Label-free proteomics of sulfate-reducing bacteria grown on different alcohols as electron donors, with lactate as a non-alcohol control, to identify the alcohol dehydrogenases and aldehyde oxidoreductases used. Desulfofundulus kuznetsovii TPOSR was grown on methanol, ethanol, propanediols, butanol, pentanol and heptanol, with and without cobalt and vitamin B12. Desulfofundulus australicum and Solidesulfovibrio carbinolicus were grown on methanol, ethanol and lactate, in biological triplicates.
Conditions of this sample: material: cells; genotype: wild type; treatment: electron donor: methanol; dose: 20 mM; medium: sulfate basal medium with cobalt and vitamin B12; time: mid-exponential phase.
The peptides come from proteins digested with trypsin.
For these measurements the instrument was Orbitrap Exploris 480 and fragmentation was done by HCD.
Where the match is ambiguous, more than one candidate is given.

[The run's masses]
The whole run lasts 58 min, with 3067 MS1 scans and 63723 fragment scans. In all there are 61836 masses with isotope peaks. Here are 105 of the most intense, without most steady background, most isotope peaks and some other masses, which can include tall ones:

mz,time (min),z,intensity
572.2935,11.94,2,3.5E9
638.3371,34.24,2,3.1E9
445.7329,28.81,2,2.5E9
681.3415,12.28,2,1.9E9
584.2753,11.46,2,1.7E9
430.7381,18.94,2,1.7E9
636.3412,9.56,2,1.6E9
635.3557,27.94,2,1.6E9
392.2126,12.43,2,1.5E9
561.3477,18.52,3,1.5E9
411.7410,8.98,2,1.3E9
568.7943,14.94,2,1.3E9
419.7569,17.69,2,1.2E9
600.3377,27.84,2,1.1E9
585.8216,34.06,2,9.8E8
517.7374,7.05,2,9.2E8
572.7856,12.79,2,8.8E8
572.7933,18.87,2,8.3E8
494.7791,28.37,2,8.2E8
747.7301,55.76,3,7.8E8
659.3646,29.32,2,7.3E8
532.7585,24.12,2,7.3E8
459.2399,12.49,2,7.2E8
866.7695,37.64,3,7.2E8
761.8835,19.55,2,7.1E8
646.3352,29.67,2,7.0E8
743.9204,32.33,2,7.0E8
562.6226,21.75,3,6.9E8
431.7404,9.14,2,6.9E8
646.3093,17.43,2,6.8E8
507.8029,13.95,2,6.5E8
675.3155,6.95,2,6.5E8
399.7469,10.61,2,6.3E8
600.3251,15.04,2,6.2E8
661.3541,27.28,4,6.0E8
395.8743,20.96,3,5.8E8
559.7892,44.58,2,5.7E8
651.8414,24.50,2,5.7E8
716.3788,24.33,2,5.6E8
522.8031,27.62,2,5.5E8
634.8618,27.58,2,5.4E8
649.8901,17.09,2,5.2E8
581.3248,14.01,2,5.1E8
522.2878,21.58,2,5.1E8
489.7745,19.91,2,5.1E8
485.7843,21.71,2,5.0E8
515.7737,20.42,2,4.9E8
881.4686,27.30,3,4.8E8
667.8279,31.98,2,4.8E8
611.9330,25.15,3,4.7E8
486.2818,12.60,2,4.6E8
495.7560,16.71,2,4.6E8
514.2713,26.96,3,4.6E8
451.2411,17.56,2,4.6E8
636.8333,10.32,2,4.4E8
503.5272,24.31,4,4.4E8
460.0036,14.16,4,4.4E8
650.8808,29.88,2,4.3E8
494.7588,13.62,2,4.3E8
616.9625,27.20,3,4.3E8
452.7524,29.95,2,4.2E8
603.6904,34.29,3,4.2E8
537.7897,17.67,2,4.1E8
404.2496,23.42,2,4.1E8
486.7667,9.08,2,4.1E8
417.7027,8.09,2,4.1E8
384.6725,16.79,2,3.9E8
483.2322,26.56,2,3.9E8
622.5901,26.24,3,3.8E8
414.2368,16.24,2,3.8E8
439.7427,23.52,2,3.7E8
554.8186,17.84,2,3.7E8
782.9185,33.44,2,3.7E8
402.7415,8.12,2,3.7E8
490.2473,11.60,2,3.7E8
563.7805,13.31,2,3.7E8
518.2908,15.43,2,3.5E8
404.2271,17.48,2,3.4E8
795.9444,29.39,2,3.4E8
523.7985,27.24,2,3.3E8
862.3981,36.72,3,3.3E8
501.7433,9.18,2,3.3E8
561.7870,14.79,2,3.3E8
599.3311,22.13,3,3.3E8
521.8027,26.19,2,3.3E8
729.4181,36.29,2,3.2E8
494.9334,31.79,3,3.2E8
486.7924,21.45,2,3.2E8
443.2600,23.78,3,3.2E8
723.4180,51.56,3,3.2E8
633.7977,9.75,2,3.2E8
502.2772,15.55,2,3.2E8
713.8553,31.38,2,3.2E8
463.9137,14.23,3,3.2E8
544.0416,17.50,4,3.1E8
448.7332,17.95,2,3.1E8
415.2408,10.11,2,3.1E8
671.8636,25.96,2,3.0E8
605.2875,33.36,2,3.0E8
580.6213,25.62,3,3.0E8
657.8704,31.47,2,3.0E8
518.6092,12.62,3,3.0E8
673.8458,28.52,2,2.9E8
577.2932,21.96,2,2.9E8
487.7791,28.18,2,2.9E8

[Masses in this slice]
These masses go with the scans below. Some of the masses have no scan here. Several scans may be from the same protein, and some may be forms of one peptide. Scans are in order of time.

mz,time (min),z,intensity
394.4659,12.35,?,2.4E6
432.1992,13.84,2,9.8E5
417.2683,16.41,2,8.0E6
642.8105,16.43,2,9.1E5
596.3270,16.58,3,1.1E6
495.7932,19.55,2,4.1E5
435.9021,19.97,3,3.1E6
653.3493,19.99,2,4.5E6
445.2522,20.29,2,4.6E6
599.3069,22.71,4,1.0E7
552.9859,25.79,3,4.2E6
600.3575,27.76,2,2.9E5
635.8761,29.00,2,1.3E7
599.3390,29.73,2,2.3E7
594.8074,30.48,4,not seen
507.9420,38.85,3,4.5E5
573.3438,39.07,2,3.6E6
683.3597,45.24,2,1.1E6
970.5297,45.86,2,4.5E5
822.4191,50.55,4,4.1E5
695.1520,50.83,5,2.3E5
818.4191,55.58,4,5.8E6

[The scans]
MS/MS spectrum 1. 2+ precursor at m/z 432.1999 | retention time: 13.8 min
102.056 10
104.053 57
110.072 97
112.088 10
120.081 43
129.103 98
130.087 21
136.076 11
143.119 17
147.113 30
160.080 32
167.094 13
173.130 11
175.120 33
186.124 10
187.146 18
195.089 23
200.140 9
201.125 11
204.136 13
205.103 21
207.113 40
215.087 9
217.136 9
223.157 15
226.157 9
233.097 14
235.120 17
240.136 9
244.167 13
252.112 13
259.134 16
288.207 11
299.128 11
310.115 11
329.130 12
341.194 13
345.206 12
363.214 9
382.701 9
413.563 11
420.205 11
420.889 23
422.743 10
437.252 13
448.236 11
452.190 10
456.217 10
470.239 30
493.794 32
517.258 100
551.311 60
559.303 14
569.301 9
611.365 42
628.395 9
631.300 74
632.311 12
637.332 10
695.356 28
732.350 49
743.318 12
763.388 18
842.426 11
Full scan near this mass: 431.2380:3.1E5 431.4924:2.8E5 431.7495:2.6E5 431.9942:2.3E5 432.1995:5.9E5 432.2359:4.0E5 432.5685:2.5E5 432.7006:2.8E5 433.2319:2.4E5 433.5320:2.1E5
Fragment ions:
y1	175.120
y3	420.205
y4	517.258
y4²⁺	259.134
y5	631.300
y6	732.350
b2	233.097
b2-H2O	215.087
b3-H2O	329.130
a2	205.103
imm. M	104.053
imm. R-NH3	112.088
What it could be:
#1 MTNPMNR, 0.99

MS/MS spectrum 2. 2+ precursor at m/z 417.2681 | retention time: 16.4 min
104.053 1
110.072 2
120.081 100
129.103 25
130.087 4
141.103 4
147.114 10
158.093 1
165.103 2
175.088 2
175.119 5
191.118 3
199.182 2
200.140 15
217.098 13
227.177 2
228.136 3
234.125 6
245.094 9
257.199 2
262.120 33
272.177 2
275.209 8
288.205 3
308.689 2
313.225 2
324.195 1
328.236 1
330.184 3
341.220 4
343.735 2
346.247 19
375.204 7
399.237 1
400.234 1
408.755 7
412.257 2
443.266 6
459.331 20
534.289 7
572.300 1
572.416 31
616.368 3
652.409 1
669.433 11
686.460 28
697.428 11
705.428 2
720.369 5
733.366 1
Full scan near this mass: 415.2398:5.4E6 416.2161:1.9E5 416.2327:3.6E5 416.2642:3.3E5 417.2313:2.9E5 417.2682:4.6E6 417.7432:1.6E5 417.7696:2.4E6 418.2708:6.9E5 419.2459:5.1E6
Fragment ions:
y1	147.114
y2	275.209
y4	459.331
y5	572.416
y6	686.460
y6²⁺	343.735
b2	262.120
b3	375.204
y1-H2O	129.103
y1-NH3	130.087
y2-H2O	257.199
y6-NH3	669.433
b2-NH3	245.094
a2	234.125
precursor-NH3²⁺	408.755
int(NL-CO)	200.140
int(NL)	228.136
int(ALK)	313.225
int(NLAL)	412.257
imm. F	120.081
What it could be:
#1 FNLALKK, 0.95

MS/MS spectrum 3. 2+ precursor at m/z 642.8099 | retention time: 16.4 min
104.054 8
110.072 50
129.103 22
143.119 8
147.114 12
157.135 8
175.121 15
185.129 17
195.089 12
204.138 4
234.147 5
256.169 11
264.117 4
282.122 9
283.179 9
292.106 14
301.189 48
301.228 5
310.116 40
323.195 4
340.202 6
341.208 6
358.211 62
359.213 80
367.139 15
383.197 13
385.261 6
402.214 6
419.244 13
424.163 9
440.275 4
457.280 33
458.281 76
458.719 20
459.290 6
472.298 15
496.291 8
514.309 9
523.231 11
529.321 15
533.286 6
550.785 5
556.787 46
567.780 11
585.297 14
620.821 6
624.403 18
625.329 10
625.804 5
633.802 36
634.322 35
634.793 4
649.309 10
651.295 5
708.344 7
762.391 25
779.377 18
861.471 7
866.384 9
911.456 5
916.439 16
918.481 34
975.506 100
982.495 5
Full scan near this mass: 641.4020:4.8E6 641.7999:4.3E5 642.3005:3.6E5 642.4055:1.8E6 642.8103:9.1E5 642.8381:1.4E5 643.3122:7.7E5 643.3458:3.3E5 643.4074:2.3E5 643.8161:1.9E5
Fragment ions:
y1	175.121
y3	419.244
y4	533.286
y5	634.322
y6	762.391
y7	861.471
y8	918.481
y9	975.506
y10²⁺	556.787
y11²⁺	585.297
b3	310.116
b4	367.139
b5	424.163
b6	523.231
b7	651.295
b9	866.384
y3-NH3	402.214
b3-H2O	292.106
a3	282.122
precursor-H2O²⁺	633.802
int(GH)	195.089
imm. H	110.072
What it could be:
#1 DGHGGVQTNPFR, 0.99
Another precursor seems to contribute: LAAIHAEMTATR/2 at m/z 642.84, with b2 185.129, b3 256.169, y6 708.344, y7 779.377, y8 916.439

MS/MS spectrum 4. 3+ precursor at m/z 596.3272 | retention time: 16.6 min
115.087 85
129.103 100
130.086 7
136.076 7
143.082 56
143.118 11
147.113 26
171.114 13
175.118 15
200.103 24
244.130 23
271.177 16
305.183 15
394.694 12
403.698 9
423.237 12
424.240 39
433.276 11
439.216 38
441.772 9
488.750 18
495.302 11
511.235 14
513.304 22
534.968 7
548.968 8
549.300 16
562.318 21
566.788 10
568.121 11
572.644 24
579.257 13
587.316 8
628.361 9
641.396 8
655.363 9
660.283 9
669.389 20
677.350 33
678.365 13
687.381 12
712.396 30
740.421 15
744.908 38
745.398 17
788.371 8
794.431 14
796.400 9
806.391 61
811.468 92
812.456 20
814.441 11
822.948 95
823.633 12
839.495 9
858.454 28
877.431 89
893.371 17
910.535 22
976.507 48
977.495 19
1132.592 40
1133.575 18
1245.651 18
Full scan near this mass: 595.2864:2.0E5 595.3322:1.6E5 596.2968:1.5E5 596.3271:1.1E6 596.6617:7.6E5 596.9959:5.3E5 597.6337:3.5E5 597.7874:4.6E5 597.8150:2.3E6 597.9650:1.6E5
Fragment ions:
y1	147.113
y3	305.183
y4	433.276
y5	562.318
y6	677.350
y7	806.391
y7²⁺	403.698
y8	877.431
y8²⁺	439.216
y9	976.507
y9²⁺	488.750
y11	1132.592
y11²⁺	566.788
y12	1245.651
y13²⁺	687.381
y14²⁺	744.908
y15²⁺	794.431
y16²⁺	822.948
y16³⁺	548.968
y17²⁺	858.454
y17³⁺	572.644
b2	143.082
b3	200.103
b8	712.396
b9	811.468
b10	910.535
y1-H2O	129.103
y1-NH3	130.086
y7-H2O	788.371
y7-H2O²⁺	394.694
y16-NH3²⁺	814.441
a2	115.087
int(LG-CO)	143.118
int(LG)	171.114
int(DK)	244.130
y16³⁺ iso1	549.300
What it could be:
#1 AAGVDKLGVVAEDEKSAK, 0.99

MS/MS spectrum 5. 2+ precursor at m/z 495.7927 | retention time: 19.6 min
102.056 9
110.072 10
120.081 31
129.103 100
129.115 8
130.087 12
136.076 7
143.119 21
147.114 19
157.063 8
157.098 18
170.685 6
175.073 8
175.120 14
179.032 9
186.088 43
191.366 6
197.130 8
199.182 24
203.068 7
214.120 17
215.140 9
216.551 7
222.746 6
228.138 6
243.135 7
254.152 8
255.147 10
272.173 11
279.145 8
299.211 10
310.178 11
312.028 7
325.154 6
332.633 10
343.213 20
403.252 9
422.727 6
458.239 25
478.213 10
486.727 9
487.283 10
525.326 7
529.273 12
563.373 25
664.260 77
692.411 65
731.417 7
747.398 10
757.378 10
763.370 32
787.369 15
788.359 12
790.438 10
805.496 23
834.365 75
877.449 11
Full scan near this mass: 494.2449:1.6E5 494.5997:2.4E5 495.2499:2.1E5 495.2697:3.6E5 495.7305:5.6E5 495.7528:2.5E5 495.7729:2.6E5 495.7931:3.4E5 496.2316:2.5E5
Fragment ions:
y1	147.114
y4	563.373
y5	692.411
y6	805.496
y6²⁺	403.252
b2	186.088
y1-H2O	129.103
y1-NH3	130.087
precursor-NH3²⁺	487.283
imm. E	102.056
imm. F	120.081
imm. R	129.115
What it could be:
#1 ANIEFLRK, 0.75

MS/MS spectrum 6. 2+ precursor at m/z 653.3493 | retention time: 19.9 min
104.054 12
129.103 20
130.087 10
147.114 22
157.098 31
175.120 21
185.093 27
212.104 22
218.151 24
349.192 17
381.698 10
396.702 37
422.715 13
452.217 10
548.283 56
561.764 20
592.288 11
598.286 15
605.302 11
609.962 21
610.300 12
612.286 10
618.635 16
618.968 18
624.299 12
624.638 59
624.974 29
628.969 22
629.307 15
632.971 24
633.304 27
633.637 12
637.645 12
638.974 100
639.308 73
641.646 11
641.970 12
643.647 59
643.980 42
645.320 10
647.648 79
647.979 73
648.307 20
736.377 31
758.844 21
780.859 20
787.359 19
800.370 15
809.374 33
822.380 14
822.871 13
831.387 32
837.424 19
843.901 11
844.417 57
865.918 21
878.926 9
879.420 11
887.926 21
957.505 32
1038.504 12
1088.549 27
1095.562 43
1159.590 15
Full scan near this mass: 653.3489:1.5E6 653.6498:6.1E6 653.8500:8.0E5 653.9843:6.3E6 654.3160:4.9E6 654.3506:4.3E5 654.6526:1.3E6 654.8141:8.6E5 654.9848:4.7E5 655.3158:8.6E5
Fragment ions:
y1	147.114
y2	218.151
y3	349.192
b7	844.417
b7²⁺	422.715
b8	957.505
b9	1088.549
b10	1159.590
y1-H2O	129.103
y1-NH3	130.087
imm. M	104.054
What it could be:
#1 TRETLNEIMAK, 0.90

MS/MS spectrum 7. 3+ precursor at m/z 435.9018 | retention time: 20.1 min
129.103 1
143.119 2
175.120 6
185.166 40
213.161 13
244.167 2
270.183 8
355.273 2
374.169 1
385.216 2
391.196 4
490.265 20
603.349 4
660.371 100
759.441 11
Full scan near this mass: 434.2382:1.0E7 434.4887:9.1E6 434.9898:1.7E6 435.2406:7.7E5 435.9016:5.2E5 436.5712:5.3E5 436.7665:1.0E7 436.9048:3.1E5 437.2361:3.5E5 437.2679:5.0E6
Fragment ions:
y1-H2O	129.103
What it could be:
#1 TRETLNEIMAK, 0.60
Another precursor seems to contribute: LVGIVTDR/2 at m/z 436.77, with y1 175.120, b2 213.161, b3 270.183, y3 391.196, y4 490.265, y5 603.349, y6 660.371, y7 759.441

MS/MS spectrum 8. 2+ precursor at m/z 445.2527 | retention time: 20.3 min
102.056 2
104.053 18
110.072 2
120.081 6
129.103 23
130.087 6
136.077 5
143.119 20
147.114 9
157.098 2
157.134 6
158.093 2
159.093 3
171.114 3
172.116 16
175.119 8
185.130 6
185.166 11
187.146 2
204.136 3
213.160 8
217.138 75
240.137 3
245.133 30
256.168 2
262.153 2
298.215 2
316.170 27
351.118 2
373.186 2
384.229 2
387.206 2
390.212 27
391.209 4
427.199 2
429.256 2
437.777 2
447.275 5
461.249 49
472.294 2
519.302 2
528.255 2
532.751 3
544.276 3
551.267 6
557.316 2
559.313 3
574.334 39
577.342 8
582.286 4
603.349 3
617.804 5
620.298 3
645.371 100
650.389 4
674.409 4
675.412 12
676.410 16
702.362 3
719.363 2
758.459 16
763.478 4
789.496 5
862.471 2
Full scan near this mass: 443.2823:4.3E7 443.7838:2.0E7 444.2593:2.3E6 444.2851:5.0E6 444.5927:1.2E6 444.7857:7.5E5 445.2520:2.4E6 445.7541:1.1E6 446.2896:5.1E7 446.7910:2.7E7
Fragment ions:
y1	175.119
y2	262.153
y4	390.212
y5	461.249
y6	574.334
y7	645.371
y8	758.459
b2	245.133
b3	316.170
b4	429.256
b6	557.316
y1-NH3	158.093
y4-NH3	373.186
a2	217.138
int(LA-CO)	157.134
int(LA)	185.130
int(ALA)	256.168
int(LAL)	298.215
imm. M	104.053
What it could be:
#1 MLALAGASR, 0.99

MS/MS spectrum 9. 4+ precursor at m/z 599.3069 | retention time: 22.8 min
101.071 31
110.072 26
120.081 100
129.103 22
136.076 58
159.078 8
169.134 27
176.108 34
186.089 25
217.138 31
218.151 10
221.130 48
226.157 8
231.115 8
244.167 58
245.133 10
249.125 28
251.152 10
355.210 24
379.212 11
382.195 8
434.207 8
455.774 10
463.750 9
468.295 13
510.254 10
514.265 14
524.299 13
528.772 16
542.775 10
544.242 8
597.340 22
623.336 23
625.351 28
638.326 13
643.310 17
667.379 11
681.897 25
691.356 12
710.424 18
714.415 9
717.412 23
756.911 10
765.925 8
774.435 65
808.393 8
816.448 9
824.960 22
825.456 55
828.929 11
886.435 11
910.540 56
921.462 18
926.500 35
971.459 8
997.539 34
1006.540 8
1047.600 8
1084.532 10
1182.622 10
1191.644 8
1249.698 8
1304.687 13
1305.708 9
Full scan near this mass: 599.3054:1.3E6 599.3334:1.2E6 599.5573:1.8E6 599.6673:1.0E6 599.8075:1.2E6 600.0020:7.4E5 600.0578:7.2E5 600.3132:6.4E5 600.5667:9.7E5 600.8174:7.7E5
Fragment ions:
y2	218.151
y3	355.210
y4	468.295
y5	597.340
y6	710.424
y7	825.456
y8	926.500
y8²⁺	463.750
y9	997.539
y11	1182.622
y17²⁺	886.435
b2	245.133
b5	623.336
b9	921.462
b10	1084.532
b10²⁺	542.775
y1-H2O	129.103
a2	217.138
int(IHQ)	379.212
int(MIH)	382.195
int(MIHQ)	510.254
imm. Q	101.071
imm. H	110.072
imm. Y	136.076
What it could be:
#1 IMIHQPSGGYQGQATDIEIHAK, 0.99
Another precursor seems to contribute: FTNALTTHPVTGQALPK/3 at m/z 599.33, with y2 244.167, b2 249.125, b4 434.207, y7 714.415, y9 910.540, y10 1047.600, y12 1249.698

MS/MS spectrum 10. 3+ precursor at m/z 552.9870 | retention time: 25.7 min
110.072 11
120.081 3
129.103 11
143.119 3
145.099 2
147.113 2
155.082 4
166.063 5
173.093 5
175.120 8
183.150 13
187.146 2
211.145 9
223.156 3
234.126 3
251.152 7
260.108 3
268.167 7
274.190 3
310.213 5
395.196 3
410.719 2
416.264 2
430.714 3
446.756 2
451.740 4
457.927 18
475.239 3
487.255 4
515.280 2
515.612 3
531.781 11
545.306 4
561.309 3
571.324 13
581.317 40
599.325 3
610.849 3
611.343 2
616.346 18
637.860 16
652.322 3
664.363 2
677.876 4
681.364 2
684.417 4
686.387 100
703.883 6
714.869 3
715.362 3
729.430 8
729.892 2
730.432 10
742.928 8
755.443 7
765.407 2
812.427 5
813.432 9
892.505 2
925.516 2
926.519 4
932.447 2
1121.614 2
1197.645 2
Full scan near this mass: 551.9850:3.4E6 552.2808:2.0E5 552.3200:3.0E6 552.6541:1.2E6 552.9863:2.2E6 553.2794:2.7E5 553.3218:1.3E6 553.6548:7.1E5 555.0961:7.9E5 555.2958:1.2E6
Fragment ions:
y1	175.120
y4	561.309
y7²⁺	410.719
y8²⁺	475.239
y9²⁺	531.781
y10²⁺	581.317
y11²⁺	637.860
y12²⁺	686.387
y12³⁺	457.927
y13²⁺	742.928
b2	173.093
y8-NH3	932.447
y12-NH3²⁺	677.876
b2-H2O	155.082
b3-H2O	268.167
a2	145.099
int(IP-CO)	183.150
int(IP)	211.145
int(PIV)	310.213
What it could be:
#1 ATIPIVIETTGRTER, 0.99
Another precursor seems to contribute: IKGQGDVNIIAEQIR/3 at m/z 551.99, with y3 416.264, y4 545.306, y5 616.346, y6 729.430, b8 812.427, b9 925.516

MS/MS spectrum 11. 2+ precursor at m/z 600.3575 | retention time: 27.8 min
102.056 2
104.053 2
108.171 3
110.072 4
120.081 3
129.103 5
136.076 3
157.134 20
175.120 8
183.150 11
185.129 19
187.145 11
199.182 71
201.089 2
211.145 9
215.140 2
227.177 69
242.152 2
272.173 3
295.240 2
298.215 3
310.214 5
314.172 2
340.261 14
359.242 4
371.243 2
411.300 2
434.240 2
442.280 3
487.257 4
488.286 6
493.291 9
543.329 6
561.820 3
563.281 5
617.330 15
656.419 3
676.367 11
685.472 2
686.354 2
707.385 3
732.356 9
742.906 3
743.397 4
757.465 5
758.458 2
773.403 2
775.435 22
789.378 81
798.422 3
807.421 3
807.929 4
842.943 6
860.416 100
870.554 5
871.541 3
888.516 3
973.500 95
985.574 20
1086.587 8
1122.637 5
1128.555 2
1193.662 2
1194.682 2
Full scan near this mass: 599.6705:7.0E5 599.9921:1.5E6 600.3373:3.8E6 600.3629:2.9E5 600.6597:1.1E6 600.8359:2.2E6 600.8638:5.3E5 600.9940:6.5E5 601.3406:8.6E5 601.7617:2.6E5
Fragment ions:
y1	175.120
y4	434.240
y5	563.281
y6	676.367
y7	775.435
y8	888.516
y9	985.574
y9²⁺	493.291
b2	215.140
a2	187.145
imm. E	102.056
What it could be:
#1 TIPIVIETTGR, 0.90

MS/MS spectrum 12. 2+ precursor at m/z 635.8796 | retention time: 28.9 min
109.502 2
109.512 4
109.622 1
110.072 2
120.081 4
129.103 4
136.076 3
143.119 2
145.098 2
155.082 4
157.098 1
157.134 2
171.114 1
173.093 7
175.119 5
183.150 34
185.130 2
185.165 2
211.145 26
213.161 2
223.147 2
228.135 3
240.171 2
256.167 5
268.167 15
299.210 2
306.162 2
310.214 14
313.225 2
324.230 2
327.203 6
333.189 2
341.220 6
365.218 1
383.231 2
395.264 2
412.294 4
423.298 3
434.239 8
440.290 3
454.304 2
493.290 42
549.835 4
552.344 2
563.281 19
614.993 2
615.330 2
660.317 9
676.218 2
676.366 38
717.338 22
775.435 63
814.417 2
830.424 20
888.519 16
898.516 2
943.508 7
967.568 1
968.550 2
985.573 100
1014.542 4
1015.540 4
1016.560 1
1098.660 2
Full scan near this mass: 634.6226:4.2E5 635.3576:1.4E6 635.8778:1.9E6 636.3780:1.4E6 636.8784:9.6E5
Compared with scan 11, this peptide measures about 71.04 Da heavier. The peaks in common include that scan's y1, y4, y5, y6, y7, y8, y9 and y9²⁺.
Fragment ions:
y1	175.119
y3	333.189
y4	434.239
y5	563.281
y6	676.366
y7	775.435
y8	888.519
y9	985.573
y9²⁺	493.290
y10	1098.660
y10²⁺	549.835
b2	173.093
b4	383.231
y9-H2O	967.568
y9-NH3	968.550
b2-H2O	155.082
b3-H2O	268.167
b4-H2O	365.218
a2	145.098
int(IP-CO)	183.150
int(IV-CO)	185.165
int(IP)	211.145
int(IV)	213.161
int(PIV)	310.214
int(IPI)	324.230
int(IPIV)	423.298
int(PIVIE)	552.344
What it could be:
#1 ATIPIVIETTGR, 0.99
Another precursor seems to contribute: VGVAIIGPAGEMR/2 at m/z 635.35, with b2 157.098, b3 256.167, y2 306.162, b4 327.203, b5 440.290, y6 660.317, y7 717.338, y8 830.424, y9 943.508, y10 1014.542

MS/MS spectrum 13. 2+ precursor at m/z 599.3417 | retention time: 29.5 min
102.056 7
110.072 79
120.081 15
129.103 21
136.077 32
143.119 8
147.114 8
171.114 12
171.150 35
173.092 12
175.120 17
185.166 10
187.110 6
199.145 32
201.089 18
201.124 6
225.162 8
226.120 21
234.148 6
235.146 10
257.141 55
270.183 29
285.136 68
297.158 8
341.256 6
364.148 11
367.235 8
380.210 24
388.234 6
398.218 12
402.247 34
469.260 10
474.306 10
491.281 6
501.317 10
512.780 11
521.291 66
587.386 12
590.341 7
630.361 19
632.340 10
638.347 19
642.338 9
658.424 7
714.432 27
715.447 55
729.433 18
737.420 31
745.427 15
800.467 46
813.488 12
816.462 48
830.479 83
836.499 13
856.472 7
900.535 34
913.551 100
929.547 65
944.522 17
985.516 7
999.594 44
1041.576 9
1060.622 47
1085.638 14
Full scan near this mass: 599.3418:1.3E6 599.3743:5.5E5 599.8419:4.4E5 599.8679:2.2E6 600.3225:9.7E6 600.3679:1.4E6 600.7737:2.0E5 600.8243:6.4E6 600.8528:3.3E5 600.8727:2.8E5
Fragment ions:
y1	175.120
y4	402.247
y6	630.361
y7	729.433
y8	800.467
y9	913.551
y10	1060.622
b2	285.136
b3	398.218
b4	469.260
b3-H2O	380.210
a2	257.141
precursor-H2O²⁺	590.341
imm. H	110.072
imm. F	120.081
What it could be:
#1 HFLAVLDGVAR, 0.99
Another precursor seems to contribute: LGVVDGALVTVR/2 at m/z 599.86, with b2 171.114, b3 270.183, y4 474.306, y5 587.386, y6 658.424, y7 715.447, y8 830.479, y9 929.547, y11 1085.638

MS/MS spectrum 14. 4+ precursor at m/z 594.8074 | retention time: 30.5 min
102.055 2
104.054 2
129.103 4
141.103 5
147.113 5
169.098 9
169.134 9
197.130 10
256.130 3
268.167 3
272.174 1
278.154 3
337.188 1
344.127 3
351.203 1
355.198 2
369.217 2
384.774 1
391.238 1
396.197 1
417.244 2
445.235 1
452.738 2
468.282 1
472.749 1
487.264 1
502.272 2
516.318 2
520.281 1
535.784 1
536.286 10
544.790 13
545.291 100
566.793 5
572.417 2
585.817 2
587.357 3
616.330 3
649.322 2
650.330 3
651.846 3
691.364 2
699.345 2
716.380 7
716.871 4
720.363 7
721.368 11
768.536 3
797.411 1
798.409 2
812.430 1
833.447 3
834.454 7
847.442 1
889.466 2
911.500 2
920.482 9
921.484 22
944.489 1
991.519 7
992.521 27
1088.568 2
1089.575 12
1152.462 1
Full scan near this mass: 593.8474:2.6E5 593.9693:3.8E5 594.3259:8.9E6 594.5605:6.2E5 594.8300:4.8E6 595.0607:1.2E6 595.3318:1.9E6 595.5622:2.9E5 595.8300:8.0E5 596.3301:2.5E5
Fragment ions:
y3	417.244
y4	516.318
y5	587.357
y7	847.442
y8	944.489
y8²⁺	472.749
b7²⁺	396.197
b8²⁺	452.738
b9²⁺	502.272
b10²⁺	566.793
b11²⁺	616.330
b12²⁺	651.846
b13²⁺	716.380
b19³⁺	691.364
imm. E	102.055
imm. M	104.054
What it could be:
#1 LRDPDGHIVEVAEPMEAVIER via the M+1 peak, 0.90

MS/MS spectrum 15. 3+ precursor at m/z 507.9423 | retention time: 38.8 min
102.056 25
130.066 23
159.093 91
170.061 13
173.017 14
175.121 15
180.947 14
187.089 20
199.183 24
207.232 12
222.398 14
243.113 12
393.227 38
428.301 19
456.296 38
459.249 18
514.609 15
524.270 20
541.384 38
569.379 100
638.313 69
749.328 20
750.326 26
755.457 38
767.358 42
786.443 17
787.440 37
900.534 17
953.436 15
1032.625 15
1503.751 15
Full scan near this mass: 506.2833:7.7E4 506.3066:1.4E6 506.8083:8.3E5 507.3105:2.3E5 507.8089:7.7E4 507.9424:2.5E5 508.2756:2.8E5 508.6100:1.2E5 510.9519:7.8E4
Fragment ions:
y1	175.121
y3	393.227
y4	524.270
y5	638.313
y6	767.358
y7	953.436
b4	456.296
b5	569.379
b6	755.457
y6-NH3	750.326
a4	428.301
a5	541.384
imm. E	102.056
imm. W	159.093
What it could be:
#1 RVSLLWENMFAR, 0.99

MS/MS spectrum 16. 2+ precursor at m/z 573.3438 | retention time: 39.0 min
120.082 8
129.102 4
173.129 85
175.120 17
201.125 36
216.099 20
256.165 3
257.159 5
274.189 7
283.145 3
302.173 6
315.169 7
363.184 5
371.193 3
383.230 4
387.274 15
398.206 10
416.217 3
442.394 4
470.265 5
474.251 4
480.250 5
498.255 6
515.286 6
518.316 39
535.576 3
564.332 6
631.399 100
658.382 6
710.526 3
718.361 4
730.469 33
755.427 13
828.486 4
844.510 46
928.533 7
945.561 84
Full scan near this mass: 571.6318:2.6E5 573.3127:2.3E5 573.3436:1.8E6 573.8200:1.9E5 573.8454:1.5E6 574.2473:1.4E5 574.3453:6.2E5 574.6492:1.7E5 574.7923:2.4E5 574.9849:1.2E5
Fragment ions:
y1	175.120
y2	274.189
y3	387.274
y4	518.316
y5	631.399
y6	730.469
y7	844.510
y8	945.561
b2	201.125
b3	302.173
b4	416.217
b5	515.286
y8-NH3	928.533
b4-H2O	398.206
b5-NH3	498.255
a2	173.129
precursor-H2O²⁺	564.332
int(TN)	216.099
int(TNV)	315.169
What it could be:
#1 SLTNVLMLVR, 0.99

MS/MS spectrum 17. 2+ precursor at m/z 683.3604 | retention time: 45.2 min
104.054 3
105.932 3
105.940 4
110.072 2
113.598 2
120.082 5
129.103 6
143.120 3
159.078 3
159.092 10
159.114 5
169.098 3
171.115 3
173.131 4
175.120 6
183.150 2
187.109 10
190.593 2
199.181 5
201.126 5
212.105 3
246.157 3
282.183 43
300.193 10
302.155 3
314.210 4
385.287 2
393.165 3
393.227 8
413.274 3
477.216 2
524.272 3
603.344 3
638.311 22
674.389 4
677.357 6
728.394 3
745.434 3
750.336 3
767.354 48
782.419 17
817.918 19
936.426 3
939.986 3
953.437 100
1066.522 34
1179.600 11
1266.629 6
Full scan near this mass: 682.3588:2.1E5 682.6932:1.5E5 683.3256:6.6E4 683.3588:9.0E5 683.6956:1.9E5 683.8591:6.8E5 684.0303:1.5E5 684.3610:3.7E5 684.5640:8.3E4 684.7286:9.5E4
Relative to scan 15, this peptide measures about 156.10 Da lighter. The peaks in common include scan 15's y1, y3, y4, y5, y6 and y7. Shifted by that mass: that scan's b4 to 300.193 (b3 here), b5 to 413.274 (b4 here).
Fragment ions:
y1	175.120
y2	246.157
y3	393.227
y4	524.272
y5	638.311
y6	767.354
y7	953.437
y7²⁺	477.216
y8	1066.522
y9	1179.600
y10	1266.629
b2	187.109
b3	300.193
b4	413.274
b6	728.394
y6-NH3	750.336
b2-H2O	169.098
b3-H2O	282.183
a2	159.114
int(SL-CO)	173.131
int(SL)	201.126
int(SLL)	314.210
imm. M	104.054
imm. F	120.082
imm. W	159.092
What it could be:
#1 VSLLWENMFAR, 0.99

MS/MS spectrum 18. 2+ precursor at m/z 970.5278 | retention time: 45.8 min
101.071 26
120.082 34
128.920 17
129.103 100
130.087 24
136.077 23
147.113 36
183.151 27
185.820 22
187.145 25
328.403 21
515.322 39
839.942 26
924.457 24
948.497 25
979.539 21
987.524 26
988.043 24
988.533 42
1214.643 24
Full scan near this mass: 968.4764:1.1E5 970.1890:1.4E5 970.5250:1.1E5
Fragment ions: no assignments
What it could be: no peptide assigned

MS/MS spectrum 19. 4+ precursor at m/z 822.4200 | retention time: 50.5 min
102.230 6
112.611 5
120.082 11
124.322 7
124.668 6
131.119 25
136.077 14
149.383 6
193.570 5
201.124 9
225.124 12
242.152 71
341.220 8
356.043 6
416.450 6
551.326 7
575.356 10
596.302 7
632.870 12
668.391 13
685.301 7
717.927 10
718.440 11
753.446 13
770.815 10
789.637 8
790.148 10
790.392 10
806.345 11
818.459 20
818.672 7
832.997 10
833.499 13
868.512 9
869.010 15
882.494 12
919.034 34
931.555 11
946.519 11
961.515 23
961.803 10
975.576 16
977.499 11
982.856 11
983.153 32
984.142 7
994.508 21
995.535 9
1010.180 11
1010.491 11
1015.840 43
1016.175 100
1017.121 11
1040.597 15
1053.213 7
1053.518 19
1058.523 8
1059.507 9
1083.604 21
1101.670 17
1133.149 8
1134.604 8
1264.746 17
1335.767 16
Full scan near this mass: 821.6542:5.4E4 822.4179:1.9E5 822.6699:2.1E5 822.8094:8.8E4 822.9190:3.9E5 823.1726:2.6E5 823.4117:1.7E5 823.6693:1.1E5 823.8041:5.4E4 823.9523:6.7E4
Fragment ions:
y5	575.356
y7	818.459
y8	931.555
y10	1101.670
y10²⁺	551.326
y11	1264.746
y11²⁺	632.870
y12	1335.767
y12²⁺	668.391
y13²⁺	717.927
y14²⁺	753.446
y16²⁺	882.494
y18²⁺	961.515
y27³⁺	1015.840
y28³⁺	1058.523
b2	242.152
b3	341.220
b2-NH3	225.124
b9-H2O	1053.518
imm. F	120.082
imm. Y	136.077
y27³⁺ iso1	1016.175
What it could be:
#1 IQVDTERDNFM(+15.99)SAEEAVAYGLIDKVLTSR, 0.90

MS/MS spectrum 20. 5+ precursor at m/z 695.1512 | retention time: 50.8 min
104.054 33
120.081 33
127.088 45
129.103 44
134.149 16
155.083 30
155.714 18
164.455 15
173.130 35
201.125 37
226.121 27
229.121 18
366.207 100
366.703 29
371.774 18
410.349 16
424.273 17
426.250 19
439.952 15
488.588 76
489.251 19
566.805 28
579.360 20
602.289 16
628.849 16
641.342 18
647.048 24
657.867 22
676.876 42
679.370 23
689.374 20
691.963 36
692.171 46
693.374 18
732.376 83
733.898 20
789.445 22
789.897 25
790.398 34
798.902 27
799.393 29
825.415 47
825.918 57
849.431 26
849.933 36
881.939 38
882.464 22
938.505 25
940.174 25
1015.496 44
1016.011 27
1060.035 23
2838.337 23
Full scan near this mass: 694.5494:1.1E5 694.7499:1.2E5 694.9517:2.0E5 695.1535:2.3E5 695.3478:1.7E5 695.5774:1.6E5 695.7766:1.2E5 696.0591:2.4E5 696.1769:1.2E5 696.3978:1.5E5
Fragment ions: no assignments
What it could be: no reliable match

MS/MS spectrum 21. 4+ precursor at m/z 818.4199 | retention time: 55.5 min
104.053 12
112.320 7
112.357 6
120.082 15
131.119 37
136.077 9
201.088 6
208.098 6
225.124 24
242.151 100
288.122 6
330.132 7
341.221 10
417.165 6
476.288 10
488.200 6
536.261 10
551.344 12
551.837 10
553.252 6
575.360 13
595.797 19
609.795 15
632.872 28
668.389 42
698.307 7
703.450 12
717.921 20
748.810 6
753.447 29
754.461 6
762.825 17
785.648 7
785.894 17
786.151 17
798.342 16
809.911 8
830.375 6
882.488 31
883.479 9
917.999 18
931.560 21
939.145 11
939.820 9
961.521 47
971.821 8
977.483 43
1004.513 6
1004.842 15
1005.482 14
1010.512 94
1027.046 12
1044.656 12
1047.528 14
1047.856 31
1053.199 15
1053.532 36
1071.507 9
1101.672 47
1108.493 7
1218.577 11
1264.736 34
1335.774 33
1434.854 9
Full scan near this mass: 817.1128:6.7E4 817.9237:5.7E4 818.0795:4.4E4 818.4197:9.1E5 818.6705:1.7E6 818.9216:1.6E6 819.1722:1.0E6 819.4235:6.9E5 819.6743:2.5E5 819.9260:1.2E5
Compared with scan 19, the neutral mass is about 16.00 Da lighter. The peaks in common include that scan's y11, y11²⁺, y12, y12²⁺, y13²⁺, y14²⁺, y16²⁺ and y18²⁺. Moved by the same mass, divided by the ion's charge: that scan's y27³⁺ to 1010.512, y28³⁺ to 1053.199.
Fragment ions:
y4	476.288
y5	575.360
y6	703.450
y8	931.560
y9	1044.656
y10	1101.672
y10²⁺	551.344
y11	1264.736
y11²⁺	632.872
y12	1335.774
y12²⁺	668.389
y13	1434.854
y13²⁺	717.921
y14²⁺	753.447
y16²⁺	882.488
y17²⁺	917.999
y18²⁺	961.521
y19²⁺	1027.046
y25³⁺	939.145
y26³⁺	977.483
y27³⁺	1010.512
y28³⁺	1053.199
b2	242.151
b3	341.221
b9	1071.507
b9²⁺	536.261
b10	1218.577
b10²⁺	609.795
b2-NH3	225.124
int(AE)	201.088
int(SAE)	288.122
int(AEE)	330.132
int(SAEE)	417.165
imm. M	104.053
imm. F	120.082
imm. Y	136.077
y28³⁺ iso1	1053.532
What it could be:
#1 IQVDTERDNFMSAEEAVAYGLIDKVLTSR, 0.99

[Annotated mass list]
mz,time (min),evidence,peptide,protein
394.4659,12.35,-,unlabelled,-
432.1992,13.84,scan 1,MTNPMNR,B12-binding domain-containing protein (A0A4P6HVR3)
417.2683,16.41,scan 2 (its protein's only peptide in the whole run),FNLALKK,N-acetylmuramoyl-L-alanine amidase (A0A1M4V106) (rests on one peptide)
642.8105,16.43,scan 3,DGHGGVQTNPFR,B12-binding domain-containing protein (A0A4P6HVR3)
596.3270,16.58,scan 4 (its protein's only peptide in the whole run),AAGVDKLGVVAEDEKSAK,tolR (rests on one peptide)
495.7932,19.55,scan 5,ANIEFLRK (uncertain),"B12-binding domain-containing protein (A0A4P6HVR3), if the peptide is right"
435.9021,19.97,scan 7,TRETLNEIMAK (uncertain),"clpP, if the peptide is right"
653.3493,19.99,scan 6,TRETLNEIMAK,clpP
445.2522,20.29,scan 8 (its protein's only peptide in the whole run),MLALAGASR,Cysteine biosynthesis protein CysZ (A0A4P6HLY2) (rests on one peptide)
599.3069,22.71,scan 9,IMIHQPSGGYQGQATDIEIHAK,clpP
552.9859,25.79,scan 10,ATIPIVIETTGRTER,clpP
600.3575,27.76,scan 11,TIPIVIETTGR,clpP
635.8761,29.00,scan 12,ATIPIVIETTGR,clpP
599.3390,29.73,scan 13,HFLAVLDGVAR,B12-binding domain-containing protein (A0A4P6HVR3)
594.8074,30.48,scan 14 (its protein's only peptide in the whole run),LRDPDGHIVEVAEPMEAVIER via the M+1 peak,Glyoxalase (A0A4P6HQI9) (rests on one peptide)
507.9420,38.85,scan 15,RVSLLWENMFAR,B12-binding domain-containing protein (A0A4P6HVR3)
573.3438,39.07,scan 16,SLTNVLMLVR,B12-binding domain-containing protein (A0A4P6HVR3)
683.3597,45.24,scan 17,VSLLWENMFAR,B12-binding domain-containing protein (A0A4P6HVR3)
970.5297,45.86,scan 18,unlabelled,-
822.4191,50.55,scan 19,IQVDTERDNFM(+15.99)SAEEAVAYGLIDKVLTSR,clpP
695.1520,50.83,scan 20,unlabelled,-
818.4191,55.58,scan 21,IQVDTERDNFMSAEEAVAYGLIDKVLTSR,clpP

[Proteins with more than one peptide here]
- Scans 1, 3, 13, 15, 16 and 17: 6 peptides of B12-binding domain-containing protein (C3Y92_20315, A0A4P6HVR3, Solidesulfovibrio carbinolicus). These scans cover residues 153-164, 386-395, 430-441, 462-468 and 499-509 of its 577 residues. Scan 5 may belong here too.
- Scans 6, 9, 10, 11, 12, 19 and 21: 6 peptides of ATP-dependent Clp protease proteolytic subunit (clpP, A0A4P6HPQ5, Solidesulfovibrio carbinolicus). These scans cover residues 2-16, 120-141, 146-156 and 165-193 of its 202 residues. Scan 7 may belong here too.